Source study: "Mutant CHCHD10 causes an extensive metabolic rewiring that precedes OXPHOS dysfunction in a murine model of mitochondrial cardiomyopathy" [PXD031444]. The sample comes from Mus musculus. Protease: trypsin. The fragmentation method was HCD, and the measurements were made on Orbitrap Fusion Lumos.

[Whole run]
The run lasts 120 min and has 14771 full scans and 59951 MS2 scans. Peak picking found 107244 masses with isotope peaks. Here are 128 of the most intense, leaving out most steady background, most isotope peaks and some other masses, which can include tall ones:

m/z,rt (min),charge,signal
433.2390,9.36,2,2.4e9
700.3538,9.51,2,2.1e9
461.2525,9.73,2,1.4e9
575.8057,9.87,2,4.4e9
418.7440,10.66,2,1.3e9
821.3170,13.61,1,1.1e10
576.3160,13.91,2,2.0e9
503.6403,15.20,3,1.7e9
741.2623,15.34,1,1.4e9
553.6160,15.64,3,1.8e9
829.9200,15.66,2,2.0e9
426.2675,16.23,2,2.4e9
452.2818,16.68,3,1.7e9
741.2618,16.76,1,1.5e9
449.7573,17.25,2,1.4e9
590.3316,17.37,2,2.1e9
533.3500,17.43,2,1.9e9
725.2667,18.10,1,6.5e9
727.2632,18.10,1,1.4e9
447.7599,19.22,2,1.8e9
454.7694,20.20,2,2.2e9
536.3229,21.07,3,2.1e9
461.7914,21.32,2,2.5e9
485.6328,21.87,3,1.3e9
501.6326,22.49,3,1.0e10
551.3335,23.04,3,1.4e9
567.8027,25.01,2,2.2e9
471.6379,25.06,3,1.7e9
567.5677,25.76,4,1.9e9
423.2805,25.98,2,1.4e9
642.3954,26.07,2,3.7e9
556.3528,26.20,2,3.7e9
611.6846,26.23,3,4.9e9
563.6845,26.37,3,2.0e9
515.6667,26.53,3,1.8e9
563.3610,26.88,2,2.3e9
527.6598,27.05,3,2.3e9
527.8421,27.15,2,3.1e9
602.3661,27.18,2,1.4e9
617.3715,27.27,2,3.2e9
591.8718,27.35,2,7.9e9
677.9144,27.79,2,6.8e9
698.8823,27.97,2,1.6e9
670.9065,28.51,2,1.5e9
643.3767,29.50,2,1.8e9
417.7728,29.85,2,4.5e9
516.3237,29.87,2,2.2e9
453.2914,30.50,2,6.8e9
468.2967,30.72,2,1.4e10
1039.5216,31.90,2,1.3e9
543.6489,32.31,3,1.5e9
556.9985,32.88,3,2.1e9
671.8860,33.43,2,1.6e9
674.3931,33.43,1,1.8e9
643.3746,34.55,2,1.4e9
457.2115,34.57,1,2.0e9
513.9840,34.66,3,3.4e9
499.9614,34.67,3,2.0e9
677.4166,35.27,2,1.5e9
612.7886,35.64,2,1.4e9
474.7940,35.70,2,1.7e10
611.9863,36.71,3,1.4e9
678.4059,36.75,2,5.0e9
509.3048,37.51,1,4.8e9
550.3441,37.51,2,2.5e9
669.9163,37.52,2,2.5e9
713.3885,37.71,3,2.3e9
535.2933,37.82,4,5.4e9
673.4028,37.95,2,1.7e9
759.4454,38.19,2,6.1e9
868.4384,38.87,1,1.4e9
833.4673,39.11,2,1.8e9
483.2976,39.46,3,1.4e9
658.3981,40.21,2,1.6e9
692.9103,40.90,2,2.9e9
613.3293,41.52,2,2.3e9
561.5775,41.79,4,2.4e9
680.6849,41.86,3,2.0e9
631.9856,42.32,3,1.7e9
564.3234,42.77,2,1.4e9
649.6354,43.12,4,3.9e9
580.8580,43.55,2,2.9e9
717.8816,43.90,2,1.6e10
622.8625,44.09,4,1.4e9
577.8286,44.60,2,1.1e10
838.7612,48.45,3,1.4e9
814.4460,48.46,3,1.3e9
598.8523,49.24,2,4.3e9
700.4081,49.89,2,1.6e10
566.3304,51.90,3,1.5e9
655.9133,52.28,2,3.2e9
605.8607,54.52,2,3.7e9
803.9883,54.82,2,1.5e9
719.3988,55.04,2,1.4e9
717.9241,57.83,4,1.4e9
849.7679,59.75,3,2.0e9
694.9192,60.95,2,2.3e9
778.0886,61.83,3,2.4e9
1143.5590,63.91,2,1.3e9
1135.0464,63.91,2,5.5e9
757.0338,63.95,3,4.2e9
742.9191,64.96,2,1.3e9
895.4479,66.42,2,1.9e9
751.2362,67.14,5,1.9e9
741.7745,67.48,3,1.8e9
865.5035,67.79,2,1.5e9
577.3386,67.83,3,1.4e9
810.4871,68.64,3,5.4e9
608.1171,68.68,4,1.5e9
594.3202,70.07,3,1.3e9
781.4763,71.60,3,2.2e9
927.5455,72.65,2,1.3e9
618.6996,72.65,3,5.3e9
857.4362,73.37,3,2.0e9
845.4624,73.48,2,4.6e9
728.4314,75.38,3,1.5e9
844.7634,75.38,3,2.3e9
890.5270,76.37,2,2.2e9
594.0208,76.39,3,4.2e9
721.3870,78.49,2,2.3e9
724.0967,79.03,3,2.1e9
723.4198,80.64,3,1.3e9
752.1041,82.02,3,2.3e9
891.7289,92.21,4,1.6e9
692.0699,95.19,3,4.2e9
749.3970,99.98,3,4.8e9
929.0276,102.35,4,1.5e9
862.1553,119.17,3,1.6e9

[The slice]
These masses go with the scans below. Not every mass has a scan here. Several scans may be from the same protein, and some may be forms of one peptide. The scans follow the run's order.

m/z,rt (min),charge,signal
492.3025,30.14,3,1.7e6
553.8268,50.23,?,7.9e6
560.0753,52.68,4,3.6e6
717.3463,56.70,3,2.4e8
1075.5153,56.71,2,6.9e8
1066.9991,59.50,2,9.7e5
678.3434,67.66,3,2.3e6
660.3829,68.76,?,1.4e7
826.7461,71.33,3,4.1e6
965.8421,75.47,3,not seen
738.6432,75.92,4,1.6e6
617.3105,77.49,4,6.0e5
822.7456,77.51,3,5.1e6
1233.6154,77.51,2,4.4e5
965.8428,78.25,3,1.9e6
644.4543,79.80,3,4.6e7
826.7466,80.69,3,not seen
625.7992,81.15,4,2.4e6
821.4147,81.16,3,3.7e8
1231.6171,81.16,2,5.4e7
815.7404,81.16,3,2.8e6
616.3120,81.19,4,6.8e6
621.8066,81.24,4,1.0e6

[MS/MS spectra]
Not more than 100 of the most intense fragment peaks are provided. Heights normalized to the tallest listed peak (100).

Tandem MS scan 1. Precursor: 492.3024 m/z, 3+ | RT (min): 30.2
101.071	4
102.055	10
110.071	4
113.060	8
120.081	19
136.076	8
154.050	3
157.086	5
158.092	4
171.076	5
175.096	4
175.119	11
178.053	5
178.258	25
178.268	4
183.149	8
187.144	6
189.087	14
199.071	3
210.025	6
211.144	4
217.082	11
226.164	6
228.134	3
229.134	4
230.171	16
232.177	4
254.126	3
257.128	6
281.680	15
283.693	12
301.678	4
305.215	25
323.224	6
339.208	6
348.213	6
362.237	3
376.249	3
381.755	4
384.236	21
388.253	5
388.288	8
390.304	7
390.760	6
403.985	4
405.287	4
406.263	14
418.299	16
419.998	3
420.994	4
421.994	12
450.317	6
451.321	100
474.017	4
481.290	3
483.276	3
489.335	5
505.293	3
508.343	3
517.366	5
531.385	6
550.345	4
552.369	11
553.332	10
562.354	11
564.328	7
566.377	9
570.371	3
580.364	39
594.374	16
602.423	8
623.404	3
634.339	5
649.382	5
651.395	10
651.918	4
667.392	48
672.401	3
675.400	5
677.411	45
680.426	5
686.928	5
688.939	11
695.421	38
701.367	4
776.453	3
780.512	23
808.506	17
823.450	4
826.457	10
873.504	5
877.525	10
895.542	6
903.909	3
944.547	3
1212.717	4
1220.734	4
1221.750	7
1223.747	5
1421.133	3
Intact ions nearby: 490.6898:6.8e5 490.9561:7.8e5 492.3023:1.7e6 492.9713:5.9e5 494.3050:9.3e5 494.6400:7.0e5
Putative IDs:
#1 LNRPLTLSEK[+304.2071] | 99%
Peak assignments:
imm. E 102.055
internal-PL-CO 183.149
internal-SE-CO 189.087
internal-SE-H2O 199.071
internal-PL 211.144
internal-SE 217.082
y1++ 226.164
b2 228.134
y2-H2O++ 281.680
tag ion 305.215
b6-H2O++ 339.208
b6++ 348.213
b3 384.236
y1 451.321
b4 481.290
y2-H2O 562.354
a5 566.377
y2 580.364
b5 594.374
y3-H2O 649.382
y3 667.392
y9-H2O++ 672.401
b6-H2O 677.411
b6 695.421
a7 780.512
b7 808.506
b8-H2O 877.525
b8 895.542

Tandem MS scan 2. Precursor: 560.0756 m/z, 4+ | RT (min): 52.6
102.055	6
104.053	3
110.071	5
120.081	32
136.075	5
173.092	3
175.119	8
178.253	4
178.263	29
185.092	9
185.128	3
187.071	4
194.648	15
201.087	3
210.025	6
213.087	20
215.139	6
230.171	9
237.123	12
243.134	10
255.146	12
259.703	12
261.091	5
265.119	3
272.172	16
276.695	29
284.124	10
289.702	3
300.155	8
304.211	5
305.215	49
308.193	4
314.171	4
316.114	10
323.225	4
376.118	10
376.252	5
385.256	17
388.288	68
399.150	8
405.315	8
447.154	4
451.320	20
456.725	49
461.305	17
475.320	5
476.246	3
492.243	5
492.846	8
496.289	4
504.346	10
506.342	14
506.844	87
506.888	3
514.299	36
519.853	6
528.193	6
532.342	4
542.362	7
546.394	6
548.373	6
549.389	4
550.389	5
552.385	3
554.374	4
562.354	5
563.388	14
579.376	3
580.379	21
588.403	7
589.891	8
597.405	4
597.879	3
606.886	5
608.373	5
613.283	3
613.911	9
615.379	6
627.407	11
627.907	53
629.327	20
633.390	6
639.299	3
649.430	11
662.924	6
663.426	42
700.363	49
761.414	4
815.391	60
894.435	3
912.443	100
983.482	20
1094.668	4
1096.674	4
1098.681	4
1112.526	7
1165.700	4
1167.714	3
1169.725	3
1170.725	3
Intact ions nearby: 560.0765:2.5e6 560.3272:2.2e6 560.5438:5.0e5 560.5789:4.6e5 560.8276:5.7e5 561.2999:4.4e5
Putative IDs:
#1 K[+304.2071]FK[+304.2071]LEAPDADELPR | 85%
#2 [+304.2071]-KFK[+304.2071]LEAPDADELPR | 15%
The fragments leave the site open.
Peak assignments (best match):
imm. E 102.055
imm. F 120.081
internal-EA-CO 173.092
y1 175.119
internal-PD-CO 185.092
internal-DA 187.071
internal-EA 201.087
internal-PD 213.087
internal-LE-CO 215.139
internal-LE 243.134
y2-NH3 255.146
y2 272.172
internal-APD 284.124
tag ion 305.215
internal-LEA 314.171
internal-ADE 316.114
y3 385.256
internal-PDAD 399.150
a1 405.315
y8++ 456.725
y9++ 492.243
y4-H2O 496.289
b3++ 506.844
y4 514.299
internal-PDADE 528.193
internal-K[+304.2071]L 546.394
a2 552.385
b4++ 563.388
b2 580.379
b5++ 627.907
y5 629.327
b6++ 663.426
y6 700.363
y7 815.391
y8-H2O 894.435
y8 912.443
y9 983.482
y10 1112.526

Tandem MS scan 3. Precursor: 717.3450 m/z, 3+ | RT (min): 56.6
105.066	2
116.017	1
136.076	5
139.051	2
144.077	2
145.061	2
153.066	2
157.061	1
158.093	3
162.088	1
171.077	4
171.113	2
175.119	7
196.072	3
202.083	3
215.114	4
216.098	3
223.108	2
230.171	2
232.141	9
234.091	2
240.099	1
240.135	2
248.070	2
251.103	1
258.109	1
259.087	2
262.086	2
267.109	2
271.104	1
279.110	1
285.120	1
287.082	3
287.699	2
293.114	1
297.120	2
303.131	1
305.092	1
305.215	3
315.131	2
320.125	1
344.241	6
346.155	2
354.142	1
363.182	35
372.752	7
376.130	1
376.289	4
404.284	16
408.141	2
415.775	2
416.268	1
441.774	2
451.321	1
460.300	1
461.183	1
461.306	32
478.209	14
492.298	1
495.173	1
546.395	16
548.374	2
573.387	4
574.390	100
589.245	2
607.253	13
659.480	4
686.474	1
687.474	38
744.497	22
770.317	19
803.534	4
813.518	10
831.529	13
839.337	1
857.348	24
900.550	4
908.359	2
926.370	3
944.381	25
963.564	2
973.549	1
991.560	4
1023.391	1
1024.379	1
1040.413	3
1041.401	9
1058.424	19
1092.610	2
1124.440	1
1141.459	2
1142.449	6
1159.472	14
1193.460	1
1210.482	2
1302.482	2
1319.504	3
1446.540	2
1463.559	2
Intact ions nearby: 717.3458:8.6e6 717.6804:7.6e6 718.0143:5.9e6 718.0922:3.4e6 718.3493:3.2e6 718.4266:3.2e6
Putative IDs:
#1 [+304.2071]-VGLIGSC[+57.0215]TNSSYEDMGR | 99%
Peak assignments:
imm. Y 136.076
internal-GS 145.061
y1-NH3 158.093
internal-GL 171.113
y1 175.119
internal-NS 202.083
y2-NH3 215.114
internal-TN 216.098
internal-SY-CO 223.108
y2 232.141
internal-C[+57.0215]T-CO 234.091
internal-SC[+57.0215] 248.070
internal-SY 251.103
internal-C[+57.0215]T 262.086
internal-TNS-H2O 285.120
internal-GSC[+57.0215]-H2O 287.082
internal-YE 293.114
internal-TNS 303.131
internal-GSC[+57.0215] 305.092
tag ion 305.215
y3-NH3 346.155
y3 363.182
internal-C[+57.0215]TN 376.130
a1 376.289
b1 404.284
internal-YED 408.141
y4-NH3 461.183
b2 461.306
y4 478.209
internal-SYED 495.173
a3 546.395
b3 574.390
y5-H2O 589.245
y5 607.253
a4 659.480
b4 687.474
b5 744.497
y6 770.317
a6 803.534
b6-H2O 813.518
b6 831.529
y7-H2O 839.337
y7 857.348
y8-H2O 926.370
y8 944.381
a7 963.564
b7-H2O 973.549
b7 991.560
y9-H2O 1040.413
y9-NH3 1041.401
y9 1058.424
b8 1092.610
y10-H2O 1141.459
y10-NH3 1142.449
y10 1159.472
y11-NH3 1302.482
y11 1319.504
y13-NH3 1446.540
y13 1463.559

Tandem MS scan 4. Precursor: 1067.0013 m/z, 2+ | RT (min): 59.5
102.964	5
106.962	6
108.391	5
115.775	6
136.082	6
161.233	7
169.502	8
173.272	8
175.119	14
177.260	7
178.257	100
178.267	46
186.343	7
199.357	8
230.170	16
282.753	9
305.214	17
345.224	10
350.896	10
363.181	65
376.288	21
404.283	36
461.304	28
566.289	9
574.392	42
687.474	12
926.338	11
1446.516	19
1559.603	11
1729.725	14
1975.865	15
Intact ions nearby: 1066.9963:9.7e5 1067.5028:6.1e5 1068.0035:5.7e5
Putative IDs:
#1 [+304.2071]-VGLIGSC[+57.0215]TN[-17.0265]SSYEDMGR | 35%
Peak assignments:
y1 175.119
tag ion 305.214
y3 363.181
a1 376.288
b1 404.283
b2 461.304
b3 574.392
b4 687.474
y13 1446.516
y14 1559.603
y16 1729.725

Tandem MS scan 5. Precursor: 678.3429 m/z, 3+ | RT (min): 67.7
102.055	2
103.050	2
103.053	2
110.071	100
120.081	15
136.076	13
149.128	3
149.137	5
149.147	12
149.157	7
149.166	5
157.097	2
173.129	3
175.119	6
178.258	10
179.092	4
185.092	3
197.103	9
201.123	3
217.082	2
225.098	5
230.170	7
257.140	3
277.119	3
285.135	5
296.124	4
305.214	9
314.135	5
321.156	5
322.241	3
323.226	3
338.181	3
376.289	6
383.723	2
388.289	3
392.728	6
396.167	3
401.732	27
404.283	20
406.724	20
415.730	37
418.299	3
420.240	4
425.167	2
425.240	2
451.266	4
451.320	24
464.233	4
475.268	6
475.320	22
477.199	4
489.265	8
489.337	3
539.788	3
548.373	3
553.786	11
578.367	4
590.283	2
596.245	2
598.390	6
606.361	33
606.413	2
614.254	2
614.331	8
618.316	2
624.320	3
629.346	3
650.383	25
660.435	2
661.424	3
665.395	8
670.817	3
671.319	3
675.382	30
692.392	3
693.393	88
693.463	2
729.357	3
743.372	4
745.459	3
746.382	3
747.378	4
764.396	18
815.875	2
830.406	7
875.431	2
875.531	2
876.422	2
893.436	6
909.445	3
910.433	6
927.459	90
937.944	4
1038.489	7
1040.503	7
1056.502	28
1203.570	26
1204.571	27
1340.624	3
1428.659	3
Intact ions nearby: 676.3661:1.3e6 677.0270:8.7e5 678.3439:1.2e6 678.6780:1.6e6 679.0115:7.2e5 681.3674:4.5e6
Putative IDs:
#1 [+304.2071]-VAMSHFEPSEYIRY | 99%
Peak assignments:
imm. E 102.055
imm. H 110.071
imm. F 120.081
imm. Y 136.076
internal-PS-CO 157.097
internal-PS 185.092
internal-SH-CO 197.103
internal-SE 217.082
internal-SH 225.098
internal-HF-CO 257.140
internal-FE 277.119
internal-HF 285.135
internal-EPS-H2O 296.124
tag ion 305.214
internal-EPS 314.135
y2-NH3 321.156
y2 338.181
a1 376.289
b1 404.283
b5-H2O++ 406.724
b5++ 415.730
y3 451.266
y7++ 464.233
b2 475.320
internal-PSEY 477.199
b6++ 489.265
b7++ 553.786
a3 578.367
internal-PSEYI 590.283
b3 606.361
y4 614.331
a4 665.395
y10++ 670.817
y10++ isotope 671.319
b4-H2O 675.382
b4 693.393
y5 743.372
internal-PSEYIR 746.382
y6 830.406
y7-H2O 909.445
y7-NH3 910.433
y7 927.459
y8-H2O 1038.489
y8 1056.502
y9 1203.570
y9 isotope 1204.571
y10 1340.624

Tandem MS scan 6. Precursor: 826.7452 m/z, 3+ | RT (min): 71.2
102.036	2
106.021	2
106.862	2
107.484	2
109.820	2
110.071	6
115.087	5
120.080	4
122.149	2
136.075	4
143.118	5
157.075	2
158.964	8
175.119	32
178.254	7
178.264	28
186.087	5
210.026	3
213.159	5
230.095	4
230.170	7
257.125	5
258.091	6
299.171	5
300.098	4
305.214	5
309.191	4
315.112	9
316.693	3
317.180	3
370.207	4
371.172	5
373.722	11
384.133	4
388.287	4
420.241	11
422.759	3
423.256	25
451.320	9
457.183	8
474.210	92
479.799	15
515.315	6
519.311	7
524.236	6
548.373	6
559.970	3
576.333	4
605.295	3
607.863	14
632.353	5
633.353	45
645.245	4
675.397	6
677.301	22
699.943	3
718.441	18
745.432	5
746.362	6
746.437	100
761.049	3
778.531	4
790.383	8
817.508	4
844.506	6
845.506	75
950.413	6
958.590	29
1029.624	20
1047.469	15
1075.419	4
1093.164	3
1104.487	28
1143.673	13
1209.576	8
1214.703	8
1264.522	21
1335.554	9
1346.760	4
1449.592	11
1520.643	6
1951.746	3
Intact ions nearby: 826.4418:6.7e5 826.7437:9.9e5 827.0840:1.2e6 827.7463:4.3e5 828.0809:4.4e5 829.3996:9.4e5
Putative IDs:
#1 [+304.2071]-DVGGIVLANAC[+57.0215]GPC[+57.0215]IGQW[+15.9949]DR | 70%
Peak assignments:
y1 175.119
internal-AN 186.087
internal-IV 213.159
internal-PC[+57.0215]-CO 230.095
internal-ANA 257.125
internal-PC[+57.0215] 258.091
internal-LAN 299.171
tag ion 305.214
internal-C[+57.0215]GP 315.112
internal-LANA 370.207
internal-PC[+57.0215]I 371.172
b1 420.241
y3-H2O 474.210
b2 519.311
y8++ 524.236
b3 576.333
b4 633.353
y5 677.301
a5 718.441
b5 746.437
y6 790.383
a6 817.508
b6 845.506
y7 950.413
b7 958.590
b8 1029.624
y8 1047.469
y9 1104.487
b9 1143.673
b10 1214.703
y10 1264.522
y11 1335.554
y12 1449.592
y13 1520.643

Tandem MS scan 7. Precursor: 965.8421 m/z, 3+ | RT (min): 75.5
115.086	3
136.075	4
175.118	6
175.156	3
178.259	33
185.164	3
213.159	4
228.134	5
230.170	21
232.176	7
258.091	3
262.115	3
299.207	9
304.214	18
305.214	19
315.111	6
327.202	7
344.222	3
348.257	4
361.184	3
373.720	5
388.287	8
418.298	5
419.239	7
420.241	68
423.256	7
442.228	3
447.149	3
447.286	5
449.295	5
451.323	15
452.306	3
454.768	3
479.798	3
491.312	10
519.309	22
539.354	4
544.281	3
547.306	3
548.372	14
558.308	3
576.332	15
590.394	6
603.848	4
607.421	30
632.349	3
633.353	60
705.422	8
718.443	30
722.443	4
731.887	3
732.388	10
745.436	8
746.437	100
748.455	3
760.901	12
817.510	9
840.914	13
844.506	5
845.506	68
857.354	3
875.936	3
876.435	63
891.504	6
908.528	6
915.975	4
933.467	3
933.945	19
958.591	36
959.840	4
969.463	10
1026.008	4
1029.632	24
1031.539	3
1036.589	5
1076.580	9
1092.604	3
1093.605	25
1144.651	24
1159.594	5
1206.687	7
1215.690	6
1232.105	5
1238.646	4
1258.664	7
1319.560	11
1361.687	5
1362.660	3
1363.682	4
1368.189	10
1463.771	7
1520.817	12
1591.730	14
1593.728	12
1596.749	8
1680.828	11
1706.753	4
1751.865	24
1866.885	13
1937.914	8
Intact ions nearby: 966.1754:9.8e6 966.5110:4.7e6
Putative IDs:
#1 [+304.2071]-DVGGIVLAN[+0.9840]AC[+57.0215]GPC[+57.0215]IGQWDRK[+304.2071] | 99%
Peak assignments:
internal-IV-CO 185.164
internal-IV 213.159
internal-GGI 228.134
internal-PC[+57.0215] 258.091
y2++ 304.214
tag ion 305.214
internal-C[+57.0215]GP 315.111
internal-VGGI 327.202
b1 420.241
y1 451.323
y4++ 454.768
a2 491.312
b2 519.309
y6++ 547.306
b3 576.332
y2-NH3 590.394
y7++ 603.848
y2 607.421
b4 633.353
y3-NH3 705.422
a5 718.443
y3 722.443
y9++ 732.388
b5 746.437
y10++ 760.901
a6 817.510
y11++ 840.914
b6 845.506
y12++ 876.435
y4-NH3 891.504
y4 908.528
y13++ 933.945
b7 958.591
parent-H2O+++ 959.840
y14++ 969.463
y15++ 1026.008
b8 1029.632
y5 1036.589
y6-NH3 1076.580
y6 1093.605
b9 1144.651
y7 1206.687
b10 1215.690
y20++ 1238.646
y9 1463.771
y11 1680.828
y12 1751.865
y13 1866.885
y14 1937.914

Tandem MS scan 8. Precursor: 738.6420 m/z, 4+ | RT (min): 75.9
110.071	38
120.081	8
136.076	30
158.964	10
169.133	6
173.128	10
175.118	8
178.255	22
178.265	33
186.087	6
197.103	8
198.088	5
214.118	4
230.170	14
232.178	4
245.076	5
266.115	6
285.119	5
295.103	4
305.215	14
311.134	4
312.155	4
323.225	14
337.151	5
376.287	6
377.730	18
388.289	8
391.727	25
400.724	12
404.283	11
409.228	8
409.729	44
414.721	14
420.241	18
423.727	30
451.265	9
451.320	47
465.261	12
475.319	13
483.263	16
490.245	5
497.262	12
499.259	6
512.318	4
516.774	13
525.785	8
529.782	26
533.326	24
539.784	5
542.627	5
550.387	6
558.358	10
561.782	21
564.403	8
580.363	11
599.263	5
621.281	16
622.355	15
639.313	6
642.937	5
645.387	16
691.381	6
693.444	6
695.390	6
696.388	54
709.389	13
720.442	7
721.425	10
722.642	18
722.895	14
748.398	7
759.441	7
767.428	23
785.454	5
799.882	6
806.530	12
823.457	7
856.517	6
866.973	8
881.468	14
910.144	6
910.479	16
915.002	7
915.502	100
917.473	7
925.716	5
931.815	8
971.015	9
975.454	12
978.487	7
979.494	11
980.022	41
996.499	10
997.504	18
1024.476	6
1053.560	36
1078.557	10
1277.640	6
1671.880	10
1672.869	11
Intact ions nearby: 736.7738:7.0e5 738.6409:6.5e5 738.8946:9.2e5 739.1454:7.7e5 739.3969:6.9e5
Putative IDs:
#1 [+304.2071]-VAM[+15.9949]SHFEPSEYIRYDLLEK[+304.2071] | 99%
Peak assignments:
imm. H 110.071
imm. F 120.081
imm. Y 136.076
tag ion 305.215
a1 376.287
b1 404.283
b5-H2O++ 414.721
b5++ 423.727
y1 451.320
b2 475.319
b6++ 497.262
b3-CH4SO 558.358
b7++ 561.782
y2 580.363
b3 622.355
b4-CH4SO 645.387
b4-H2O 691.381
y3 693.444
b4 709.389
parent-CH4SO++++ 722.642
parent-CH4SO++++ isotope 722.895
y15+++ 748.398
b11++ 799.882
y4 806.530
y10++ 823.457
y11++ 866.973
y12++ 915.502
y13-H2O++ 971.015
y13++ 980.022
y14++ 1053.560

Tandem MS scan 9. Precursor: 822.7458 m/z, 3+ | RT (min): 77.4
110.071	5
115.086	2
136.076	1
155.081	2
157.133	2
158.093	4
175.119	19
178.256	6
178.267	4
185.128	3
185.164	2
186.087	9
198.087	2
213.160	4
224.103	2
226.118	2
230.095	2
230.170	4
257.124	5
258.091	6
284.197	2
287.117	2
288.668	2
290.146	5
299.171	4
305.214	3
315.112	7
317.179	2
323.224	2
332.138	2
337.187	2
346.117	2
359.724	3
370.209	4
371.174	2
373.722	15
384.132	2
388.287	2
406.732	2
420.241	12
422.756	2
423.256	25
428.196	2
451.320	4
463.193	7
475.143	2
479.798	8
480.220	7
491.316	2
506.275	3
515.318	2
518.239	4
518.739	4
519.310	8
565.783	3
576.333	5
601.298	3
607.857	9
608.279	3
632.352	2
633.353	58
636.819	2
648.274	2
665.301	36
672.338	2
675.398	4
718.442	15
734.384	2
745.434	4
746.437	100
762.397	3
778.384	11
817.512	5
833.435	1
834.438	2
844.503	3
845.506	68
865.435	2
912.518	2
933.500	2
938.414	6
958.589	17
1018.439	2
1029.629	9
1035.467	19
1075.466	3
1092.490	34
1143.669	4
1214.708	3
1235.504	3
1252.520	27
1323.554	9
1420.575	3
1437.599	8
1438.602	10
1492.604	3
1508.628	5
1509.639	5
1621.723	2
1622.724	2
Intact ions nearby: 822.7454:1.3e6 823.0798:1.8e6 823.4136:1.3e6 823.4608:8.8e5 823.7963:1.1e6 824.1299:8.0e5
Relative to scan 7, this peptide measures about 429.29 Da lighter. Recurring here: scan 7's b1, b2, b3, b4, b5, b6, b7 and b8. Shifted by that mass: scan 7's y13 to 1437.599 (y12 here), y14 to 1508.628 (y13 here).
Putative IDs:
#1 [+304.2071]-DVGGIVLANAC[+57.0215]GPC[+57.0215]IGQW[+3.9949]DR | 90%
Peak assignments:
internal-GP 155.081
internal-LA-CO 157.133
y1-NH3 158.093
y1 175.119
internal-LA 185.128
internal-IV-CO 185.164
internal-AN 186.087
internal-IV 213.160
internal-PC[+57.0215]-CO 230.095
internal-ANA 257.124
internal-PC[+57.0215] 258.091
internal-VLA 284.197
y2 290.146
internal-LAN 299.171
tag ion 305.214
internal-C[+57.0215]GP 315.112
internal-NAC[+57.0215] 346.117
internal-LANA 370.209
internal-PC[+57.0215]I 371.174
b1 420.241
internal-GPC[+57.0215]I 428.196
y3-NH3 463.193
internal-C[+57.0215]GPC[+57.0215] 475.143
y3 480.220
a2 491.316
y8++ 518.239
y8++ isotope 518.739
b2 519.310
b3 576.333
y4 608.279
b4 633.353
y5-NH3 648.274
y5 665.301
a5 718.442
b5 746.437
y6 778.384
a6 817.512
b6 845.506
y7 938.414
b7 958.589
y8-NH3 1018.439
b8 1029.629
y8 1035.467
y9-NH3 1075.466
y9 1092.490
b9 1143.669
b10 1214.708
y10-NH3 1235.504
y10 1252.520
y11 1323.554
y12-NH3 1420.575
y12 1437.599
y12 isotope 1438.602
y13 1508.628
y13 isotope 1509.639
y14 1621.723
y14 isotope 1622.724

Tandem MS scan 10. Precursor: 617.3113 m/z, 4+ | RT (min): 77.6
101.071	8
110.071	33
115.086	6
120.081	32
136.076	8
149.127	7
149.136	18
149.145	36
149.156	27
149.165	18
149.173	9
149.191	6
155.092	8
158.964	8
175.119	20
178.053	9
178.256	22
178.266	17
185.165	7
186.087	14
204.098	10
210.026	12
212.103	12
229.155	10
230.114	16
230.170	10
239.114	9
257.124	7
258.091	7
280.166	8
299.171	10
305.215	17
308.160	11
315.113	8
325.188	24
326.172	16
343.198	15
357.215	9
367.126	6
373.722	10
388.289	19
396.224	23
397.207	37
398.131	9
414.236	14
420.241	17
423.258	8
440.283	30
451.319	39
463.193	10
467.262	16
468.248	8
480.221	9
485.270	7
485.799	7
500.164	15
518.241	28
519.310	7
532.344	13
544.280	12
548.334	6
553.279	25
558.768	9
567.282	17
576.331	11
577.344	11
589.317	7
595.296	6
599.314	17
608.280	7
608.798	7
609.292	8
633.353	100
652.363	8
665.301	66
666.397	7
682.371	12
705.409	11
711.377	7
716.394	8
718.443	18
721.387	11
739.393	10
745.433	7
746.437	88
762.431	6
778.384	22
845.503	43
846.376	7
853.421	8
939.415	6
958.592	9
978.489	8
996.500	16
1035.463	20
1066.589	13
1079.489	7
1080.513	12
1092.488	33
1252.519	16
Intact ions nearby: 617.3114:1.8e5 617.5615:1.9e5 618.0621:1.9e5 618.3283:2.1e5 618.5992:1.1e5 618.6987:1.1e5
Same neutral mass as scan 9, at another charge and at about the same time. Shared peaks include that scan's y3, y4, y5, y6, y8, y8++, y9 and y10.
Putative IDs:
#1 [+304.2071]-DVGGIVLANAC[+57.0215]GPC[+57.0215]IGQW[+3.9949]DR | 90%
Peak assignments:
imm. Q 101.071
y1 175.119
internal-ANA 257.124
internal-LAN 299.171
tag ion 305.215
internal-C[+57.0215]GP 315.113
b1 420.241
y3-NH3 463.193
y3 480.221
y8++ 518.241
b2 519.310
a3 548.334
b3 576.331
y4 608.280
b4 633.353
y5 665.301
a5 718.443
b5 746.437
y6 778.384
b6 845.503
b7 958.592
y8 1035.463
y9 1092.488
y10 1252.519

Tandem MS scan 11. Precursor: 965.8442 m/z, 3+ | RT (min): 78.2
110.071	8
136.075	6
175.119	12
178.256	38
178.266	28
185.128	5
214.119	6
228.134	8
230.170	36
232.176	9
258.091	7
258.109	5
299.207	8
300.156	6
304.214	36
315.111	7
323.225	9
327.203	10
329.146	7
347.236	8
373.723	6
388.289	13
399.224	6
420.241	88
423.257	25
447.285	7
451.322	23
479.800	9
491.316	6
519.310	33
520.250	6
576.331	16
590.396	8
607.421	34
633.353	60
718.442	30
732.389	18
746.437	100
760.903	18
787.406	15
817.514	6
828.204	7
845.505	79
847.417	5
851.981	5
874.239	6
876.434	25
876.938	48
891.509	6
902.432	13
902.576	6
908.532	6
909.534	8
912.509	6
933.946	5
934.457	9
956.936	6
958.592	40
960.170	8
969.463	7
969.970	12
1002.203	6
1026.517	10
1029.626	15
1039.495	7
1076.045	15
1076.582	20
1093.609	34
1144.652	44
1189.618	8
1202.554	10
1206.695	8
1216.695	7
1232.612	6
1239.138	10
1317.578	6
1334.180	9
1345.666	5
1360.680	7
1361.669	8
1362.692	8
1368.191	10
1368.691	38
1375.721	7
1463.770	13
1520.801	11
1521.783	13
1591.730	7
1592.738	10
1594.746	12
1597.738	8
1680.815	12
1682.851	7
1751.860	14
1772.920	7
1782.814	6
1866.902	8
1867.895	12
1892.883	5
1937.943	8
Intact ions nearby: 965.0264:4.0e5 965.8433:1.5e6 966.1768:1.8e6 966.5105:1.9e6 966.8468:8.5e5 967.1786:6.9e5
The same precursor as scan 7, but 3 min later. Shared peaks include that scan's y10++, y11, y12, y12++, y13, y13++, y14 and y14++.
Putative IDs:
#1 [+304.2071]-DVGGIVLAN[+0.9840]AC[+57.0215]GPC[+57.0215]IGQWDRK[+304.2071] | 99%
Peak assignments:
internal-LA 185.128
internal-VGG 214.119
internal-GGI 228.134
internal-PC[+57.0215] 258.091
internal-AN[+0.9840]A 258.109
internal-LAN[+0.9840] 300.156
y2++ 304.214
internal-C[+57.0215]GP 315.111
internal-VGGI 327.203
internal-VLAN[+0.9840] 399.224
b1 420.241
y1 451.322
a2 491.316
b2 519.310
b3 576.331
y2-NH3 590.396
y2 607.421
b4 633.353
a5 718.442
y9++ 732.389
b5 746.437
y10++ 760.903
a6 817.514
b6 845.505
y12++ 876.434
y12++ isotope 876.938
y4-NH3 891.509
y4 908.532
y13++ 933.946
b7 958.592
parent-NH3+++ 960.170
y14++ 969.463
y14++ isotope 969.970
b8 1029.626
y6-NH3 1076.582
y6 1093.609
b9 1144.652
y7 1206.695
b11 1375.721
y9 1463.770
y10 1520.801
y11 1680.815
y12 1751.860
y13 1866.902
y13 isotope 1867.895
y14 1937.943

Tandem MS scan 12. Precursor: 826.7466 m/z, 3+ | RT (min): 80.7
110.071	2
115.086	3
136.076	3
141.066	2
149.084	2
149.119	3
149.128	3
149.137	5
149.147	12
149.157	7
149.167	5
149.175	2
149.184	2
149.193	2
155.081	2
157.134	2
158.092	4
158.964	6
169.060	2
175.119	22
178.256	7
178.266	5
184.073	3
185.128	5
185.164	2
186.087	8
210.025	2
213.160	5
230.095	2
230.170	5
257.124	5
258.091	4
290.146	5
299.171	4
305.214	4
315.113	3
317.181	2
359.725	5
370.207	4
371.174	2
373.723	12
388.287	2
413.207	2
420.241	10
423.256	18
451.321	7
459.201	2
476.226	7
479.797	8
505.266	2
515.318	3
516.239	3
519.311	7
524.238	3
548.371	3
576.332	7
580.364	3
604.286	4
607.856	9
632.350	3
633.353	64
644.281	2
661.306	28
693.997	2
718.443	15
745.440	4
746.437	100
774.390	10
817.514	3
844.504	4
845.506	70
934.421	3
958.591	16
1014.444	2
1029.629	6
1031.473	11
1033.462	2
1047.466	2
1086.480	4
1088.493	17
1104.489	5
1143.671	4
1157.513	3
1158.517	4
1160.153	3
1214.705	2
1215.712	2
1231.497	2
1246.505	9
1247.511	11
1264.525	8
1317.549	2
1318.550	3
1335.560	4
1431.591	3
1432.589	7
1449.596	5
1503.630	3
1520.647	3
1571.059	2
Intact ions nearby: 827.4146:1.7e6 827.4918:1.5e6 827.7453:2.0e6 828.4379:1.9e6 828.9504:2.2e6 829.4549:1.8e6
Compared with scan 10, the neutral mass is about 12.00 Da heavier. Recurring here: that scan's b1, b2, b3, b4, b5, b6, b7 and y1. Shifted by that mass, divided by the ion's charge: that scan's y8 to 1047.466, y8++ to 524.238, y9 to 1104.489, y10 to 1264.525.
Putative IDs:
#1 [+304.2071]-DVGGIVLANAC[+57.0215]GP[+15.9949]C[+57.0215]IGQWDR | 55%
Peak assignments:
internal-LA-CO 157.134
y1-NH3 158.092
y1 175.119
internal-LA 185.128
internal-IV-CO 185.164
internal-AN 186.087
internal-IV 213.160
internal-ANA 257.124
y2 290.146
internal-LAN 299.171
tag ion 305.214
internal-LANA 370.207
b1 420.241
y3-NH3 459.201
y3 476.226
b2 519.311
y8++ 524.238
b3 576.332
y4 604.286
b4 633.353
y5-NH3 644.281
y5 661.306
a5 718.443
b5 746.437
y6 774.390
a6 817.514
b6 845.506
y7 934.421
b7 958.591
b8 1029.629
y8 1047.466
y9-H2O 1086.480
y9 1104.489
b9 1143.671
b10 1214.705
b10 isotope 1215.712
y10-H2O 1246.505
y10-H2O isotope 1247.511
y10 1264.525
y11-H2O 1317.549
y11 1335.560
y12-H2O 1431.591
y12 1449.596
y13 1520.647

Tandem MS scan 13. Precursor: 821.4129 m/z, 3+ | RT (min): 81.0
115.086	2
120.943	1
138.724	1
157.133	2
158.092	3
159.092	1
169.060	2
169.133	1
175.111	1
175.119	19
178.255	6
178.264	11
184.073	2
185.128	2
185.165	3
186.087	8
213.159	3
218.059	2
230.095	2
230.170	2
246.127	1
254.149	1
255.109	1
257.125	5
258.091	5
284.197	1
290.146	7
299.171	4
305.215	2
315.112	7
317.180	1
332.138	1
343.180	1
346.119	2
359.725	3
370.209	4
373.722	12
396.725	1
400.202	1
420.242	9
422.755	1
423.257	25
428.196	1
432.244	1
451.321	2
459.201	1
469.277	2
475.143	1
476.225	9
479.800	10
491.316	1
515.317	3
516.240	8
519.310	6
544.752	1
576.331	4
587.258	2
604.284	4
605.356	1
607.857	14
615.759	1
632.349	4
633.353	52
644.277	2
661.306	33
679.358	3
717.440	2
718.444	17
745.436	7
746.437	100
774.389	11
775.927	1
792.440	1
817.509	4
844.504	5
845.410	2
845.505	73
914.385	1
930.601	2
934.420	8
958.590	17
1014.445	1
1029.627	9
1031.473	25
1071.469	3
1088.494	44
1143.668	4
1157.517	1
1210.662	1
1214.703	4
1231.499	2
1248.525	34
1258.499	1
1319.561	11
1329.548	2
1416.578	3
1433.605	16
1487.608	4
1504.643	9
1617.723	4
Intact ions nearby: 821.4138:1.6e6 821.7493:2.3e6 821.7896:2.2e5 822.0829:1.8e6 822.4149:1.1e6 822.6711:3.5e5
Relative to scan 9, this peptide measures about 4.00 Da lighter. Recurring here: that scan's b5, b6, b7, b8, b9, b10, y1 and y2. Moved by the same mass: scan 9's y3 to 476.225, y4 to 604.284, y5 to 661.306, y6 to 774.389, y7 to 934.420.
Putative IDs:
#1 [+304.2071]-DVGGIVLANAC[+57.0215]GPC[+57.0215]IGQWDR | 99%
Peak assignments:
internal-LA-CO 157.133
y1-NH3 158.092
imm. W 159.092
y1 175.119
internal-LA 185.128
internal-IV-CO 185.165
internal-AN 186.087
internal-IV 213.159
internal-C[+57.0215]G 218.059
internal-PC[+57.0215]-CO 230.095
internal-ANA 257.125
internal-PC[+57.0215] 258.091
internal-VLA 284.197
y2 290.146
internal-LAN 299.171
tag ion 305.215
internal-C[+57.0215]GP 315.112
internal-NAC[+57.0215] 346.119
internal-LANA 370.209
b1 420.242
internal-GPC[+57.0215]I 428.196
y3-NH3 459.201
internal-C[+57.0215]GPC[+57.0215] 475.143
y3 476.225
a2 491.316
y8++ 516.240
b2 519.310
y9++ 544.752
b3 576.331
y4-NH3 587.258
y4 604.284
a4 605.356
y10-H2O++ 615.759
b4 633.353
y5-NH3 644.277
y5 661.306
a5 718.444
b5 746.437
y6 774.389
a6 817.509
b6 845.505
a7 930.601
y7 934.420
b7 958.590
y8-NH3 1014.445
b8 1029.627
y8 1031.473
y9-NH3 1071.469
y9 1088.494
b9 1143.668
b10 1214.703
y10-NH3 1231.499
y10 1248.525
y11 1319.561
y12-NH3 1416.578
y12 1433.605
y13-NH3 1487.608
y13 1504.643
y14 1617.723

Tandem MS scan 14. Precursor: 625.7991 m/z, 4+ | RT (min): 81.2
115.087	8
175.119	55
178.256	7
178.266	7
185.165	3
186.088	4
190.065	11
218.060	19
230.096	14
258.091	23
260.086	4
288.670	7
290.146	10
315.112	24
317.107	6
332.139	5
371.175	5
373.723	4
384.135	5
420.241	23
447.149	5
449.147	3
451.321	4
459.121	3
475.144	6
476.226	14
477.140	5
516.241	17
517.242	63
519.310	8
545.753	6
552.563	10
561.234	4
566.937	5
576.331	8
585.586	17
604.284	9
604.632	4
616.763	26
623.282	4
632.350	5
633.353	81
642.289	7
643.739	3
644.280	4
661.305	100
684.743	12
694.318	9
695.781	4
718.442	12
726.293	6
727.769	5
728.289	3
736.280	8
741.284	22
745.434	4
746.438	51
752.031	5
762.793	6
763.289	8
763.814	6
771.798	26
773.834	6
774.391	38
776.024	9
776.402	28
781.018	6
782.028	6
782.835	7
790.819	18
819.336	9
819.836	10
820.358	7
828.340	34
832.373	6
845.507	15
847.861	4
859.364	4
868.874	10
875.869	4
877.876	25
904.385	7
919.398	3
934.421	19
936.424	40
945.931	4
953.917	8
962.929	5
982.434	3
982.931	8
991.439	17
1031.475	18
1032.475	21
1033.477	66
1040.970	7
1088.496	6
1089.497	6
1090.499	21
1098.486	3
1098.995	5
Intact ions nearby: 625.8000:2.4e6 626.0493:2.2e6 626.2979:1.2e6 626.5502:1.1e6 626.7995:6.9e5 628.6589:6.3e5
Putative IDs: none found

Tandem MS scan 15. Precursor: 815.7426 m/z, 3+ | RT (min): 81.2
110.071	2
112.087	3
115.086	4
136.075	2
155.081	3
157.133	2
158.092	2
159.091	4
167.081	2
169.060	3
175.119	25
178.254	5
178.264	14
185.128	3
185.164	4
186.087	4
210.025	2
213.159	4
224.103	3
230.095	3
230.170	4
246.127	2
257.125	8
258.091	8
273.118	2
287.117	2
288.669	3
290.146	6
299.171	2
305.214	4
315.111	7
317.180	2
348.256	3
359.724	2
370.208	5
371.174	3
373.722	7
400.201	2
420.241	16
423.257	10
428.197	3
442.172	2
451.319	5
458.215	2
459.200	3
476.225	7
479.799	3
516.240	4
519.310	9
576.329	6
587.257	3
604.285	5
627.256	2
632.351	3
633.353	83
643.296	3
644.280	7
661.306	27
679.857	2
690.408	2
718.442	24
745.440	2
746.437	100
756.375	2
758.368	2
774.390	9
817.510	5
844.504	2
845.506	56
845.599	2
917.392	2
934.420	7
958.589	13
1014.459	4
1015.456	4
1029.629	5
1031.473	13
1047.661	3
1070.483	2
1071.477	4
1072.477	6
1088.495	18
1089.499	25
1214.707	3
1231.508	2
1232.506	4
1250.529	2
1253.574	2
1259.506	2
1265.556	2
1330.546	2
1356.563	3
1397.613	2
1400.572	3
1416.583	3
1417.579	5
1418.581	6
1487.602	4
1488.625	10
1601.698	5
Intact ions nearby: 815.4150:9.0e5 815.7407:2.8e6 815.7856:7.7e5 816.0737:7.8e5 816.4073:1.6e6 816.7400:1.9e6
Against scan 13, this peptide measures about 17.01 Da lighter. Shared peaks include that scan's y3, y4, y5, y6, y7, y8, y8++ and y9. Shifted by that mass: scan 13's y12 to 1416.583.
Putative IDs:
#1 [+304.2071]-DVGGIVLAN[-17.0265]AC[+57.0215]GPC[+57.0215]IGQWDR | 75%
Peak assignments:
imm. R-NH3 112.087
internal-GP 155.081
internal-LA-CO 157.133
y1-NH3 158.092
imm. W 159.091
internal-AN[-17.0265] 169.060
y1 175.119
internal-LA 185.128
internal-IV-CO 185.164
internal-GQ 186.087
internal-IV 213.159
internal-PC[+57.0215]-CO 230.095
internal-PC[+57.0215] 258.091
y2-NH3 273.118
y2 290.146
internal-IGQ 299.171
tag ion 305.214
internal-C[+57.0215]GP 315.111
internal-PC[+57.0215]I 371.174
b1 420.241
internal-GPC[+57.0215]I 428.197
y3-H2O 458.215
y3-NH3 459.200
y3 476.225
y8++ 516.240
b2 519.310
b3 576.329
y4-NH3 587.257
y4 604.285
b4 633.353
y5-H2O 643.296
y5-NH3 644.280
y5 661.306
a5 718.442
b5 746.437
y6-H2O 756.375
y6 774.390
a6 817.510
b6 845.506
y7-NH3 917.392
y7 934.420
b7 958.589
b8 1029.629
y8 1031.473
y9-H2O 1070.483
y9-NH3 1071.477
y9-NH3 isotope 1072.477
y9 1088.495
y10-NH3 1231.508
y12 1416.583
y12 isotope 1417.579
y12 2nd isotope 1418.581

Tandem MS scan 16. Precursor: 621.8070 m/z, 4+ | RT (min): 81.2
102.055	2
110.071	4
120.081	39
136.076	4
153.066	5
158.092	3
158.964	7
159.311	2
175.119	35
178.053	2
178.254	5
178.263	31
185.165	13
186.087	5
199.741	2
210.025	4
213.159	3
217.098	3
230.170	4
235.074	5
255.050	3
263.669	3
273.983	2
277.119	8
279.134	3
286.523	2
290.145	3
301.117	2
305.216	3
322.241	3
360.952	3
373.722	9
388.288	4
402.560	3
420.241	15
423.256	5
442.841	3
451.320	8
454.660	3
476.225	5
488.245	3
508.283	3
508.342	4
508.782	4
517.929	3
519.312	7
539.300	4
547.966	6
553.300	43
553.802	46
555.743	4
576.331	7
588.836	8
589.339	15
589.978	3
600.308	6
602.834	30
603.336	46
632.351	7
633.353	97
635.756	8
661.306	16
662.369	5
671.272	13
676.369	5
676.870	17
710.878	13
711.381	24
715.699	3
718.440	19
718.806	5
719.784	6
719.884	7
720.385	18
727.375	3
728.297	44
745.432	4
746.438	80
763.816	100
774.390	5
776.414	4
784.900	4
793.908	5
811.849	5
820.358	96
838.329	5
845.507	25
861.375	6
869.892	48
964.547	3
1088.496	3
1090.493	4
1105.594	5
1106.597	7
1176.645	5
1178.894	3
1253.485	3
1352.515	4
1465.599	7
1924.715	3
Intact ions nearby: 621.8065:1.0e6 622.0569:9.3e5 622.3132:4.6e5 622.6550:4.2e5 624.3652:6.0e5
Putative IDs: unassigned

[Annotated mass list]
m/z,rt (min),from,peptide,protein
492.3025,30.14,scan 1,LNRPLTLSEK[+304.2071],Aco2
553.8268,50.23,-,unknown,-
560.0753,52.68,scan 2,K[+304.2071]FK[+304.2071]LEAPDADELPR (site uncertain),Aco2
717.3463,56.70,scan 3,[+304.2071]-VGLIGSC[+57.0215]TNSSYEDMGR,Aco2
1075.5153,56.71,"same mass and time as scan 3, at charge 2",[+304.2071]-VGLIGSC[+57.0215]TNSSYEDMGR,Aco2
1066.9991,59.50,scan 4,[+304.2071]-VGLIGSC[+57.0215]TN[-17.0265]SSYEDMGR (only a guess),"Aco2, if the peptide is right"
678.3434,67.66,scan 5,[+304.2071]-VAMSHFEPSEYIRY,Aco2
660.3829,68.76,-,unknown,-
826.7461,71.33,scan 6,[+304.2071]-DVGGIVLANAC[+57.0215]GPC[+57.0215]IGQW[+15.9949]DR (uncertain),"Aco2, if the peptide is right"
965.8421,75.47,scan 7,[+304.2071]-DVGGIVLAN[+0.9840]AC[+57.0215]GPC[+57.0215]IGQWDRK[+304.2071],Aco2
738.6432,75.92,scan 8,[+304.2071]-VAM[+15.9949]SHFEPSEYIRYDLLEK[+304.2071],Aco2
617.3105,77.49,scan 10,[+304.2071]-DVGGIVLANAC[+57.0215]GPC[+57.0215]IGQW[+3.9949]DR,Aco2
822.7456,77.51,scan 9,[+304.2071]-DVGGIVLANAC[+57.0215]GPC[+57.0215]IGQW[+3.9949]DR,Aco2
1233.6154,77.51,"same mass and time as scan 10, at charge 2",[+304.2071]-DVGGIVLANAC[+57.0215]GPC[+57.0215]IGQW[+3.9949]DR,Aco2
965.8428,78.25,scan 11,[+304.2071]-DVGGIVLAN[+0.9840]AC[+57.0215]GPC[+57.0215]IGQWDRK[+304.2071],Aco2
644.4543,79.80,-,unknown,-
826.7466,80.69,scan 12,[+304.2071]-DVGGIVLANAC[+57.0215]GP[+15.9949]C[+57.0215]IGQWDR (uncertain),"Aco2, if the peptide is right"
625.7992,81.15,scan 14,unknown,-
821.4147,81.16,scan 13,[+304.2071]-DVGGIVLANAC[+57.0215]GPC[+57.0215]IGQWDR,Aco2
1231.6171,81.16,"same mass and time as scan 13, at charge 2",[+304.2071]-DVGGIVLANAC[+57.0215]GPC[+57.0215]IGQWDR,Aco2
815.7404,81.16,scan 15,[+304.2071]-DVGGIVLAN[-17.0265]AC[+57.0215]GPC[+57.0215]IGQWDR (uncertain),"Aco2, if the peptide is right"
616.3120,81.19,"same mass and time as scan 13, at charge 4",[+304.2071]-DVGGIVLANAC[+57.0215]GPC[+57.0215]IGQWDR,Aco2
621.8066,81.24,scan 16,unknown,-

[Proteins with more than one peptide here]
- Scans 1, 2, 3, 5, 7, 8, 9, 10, 11 and 13: 7 peptides of Aconitate hydratase, mitochondrial (Aco2, Q99KI0). These scans cover residues 32-50, 59-68, 379-395, 438-458 and 521-534 of its 780 residues. Scans 4, 6, 12 and 15 may belong here too.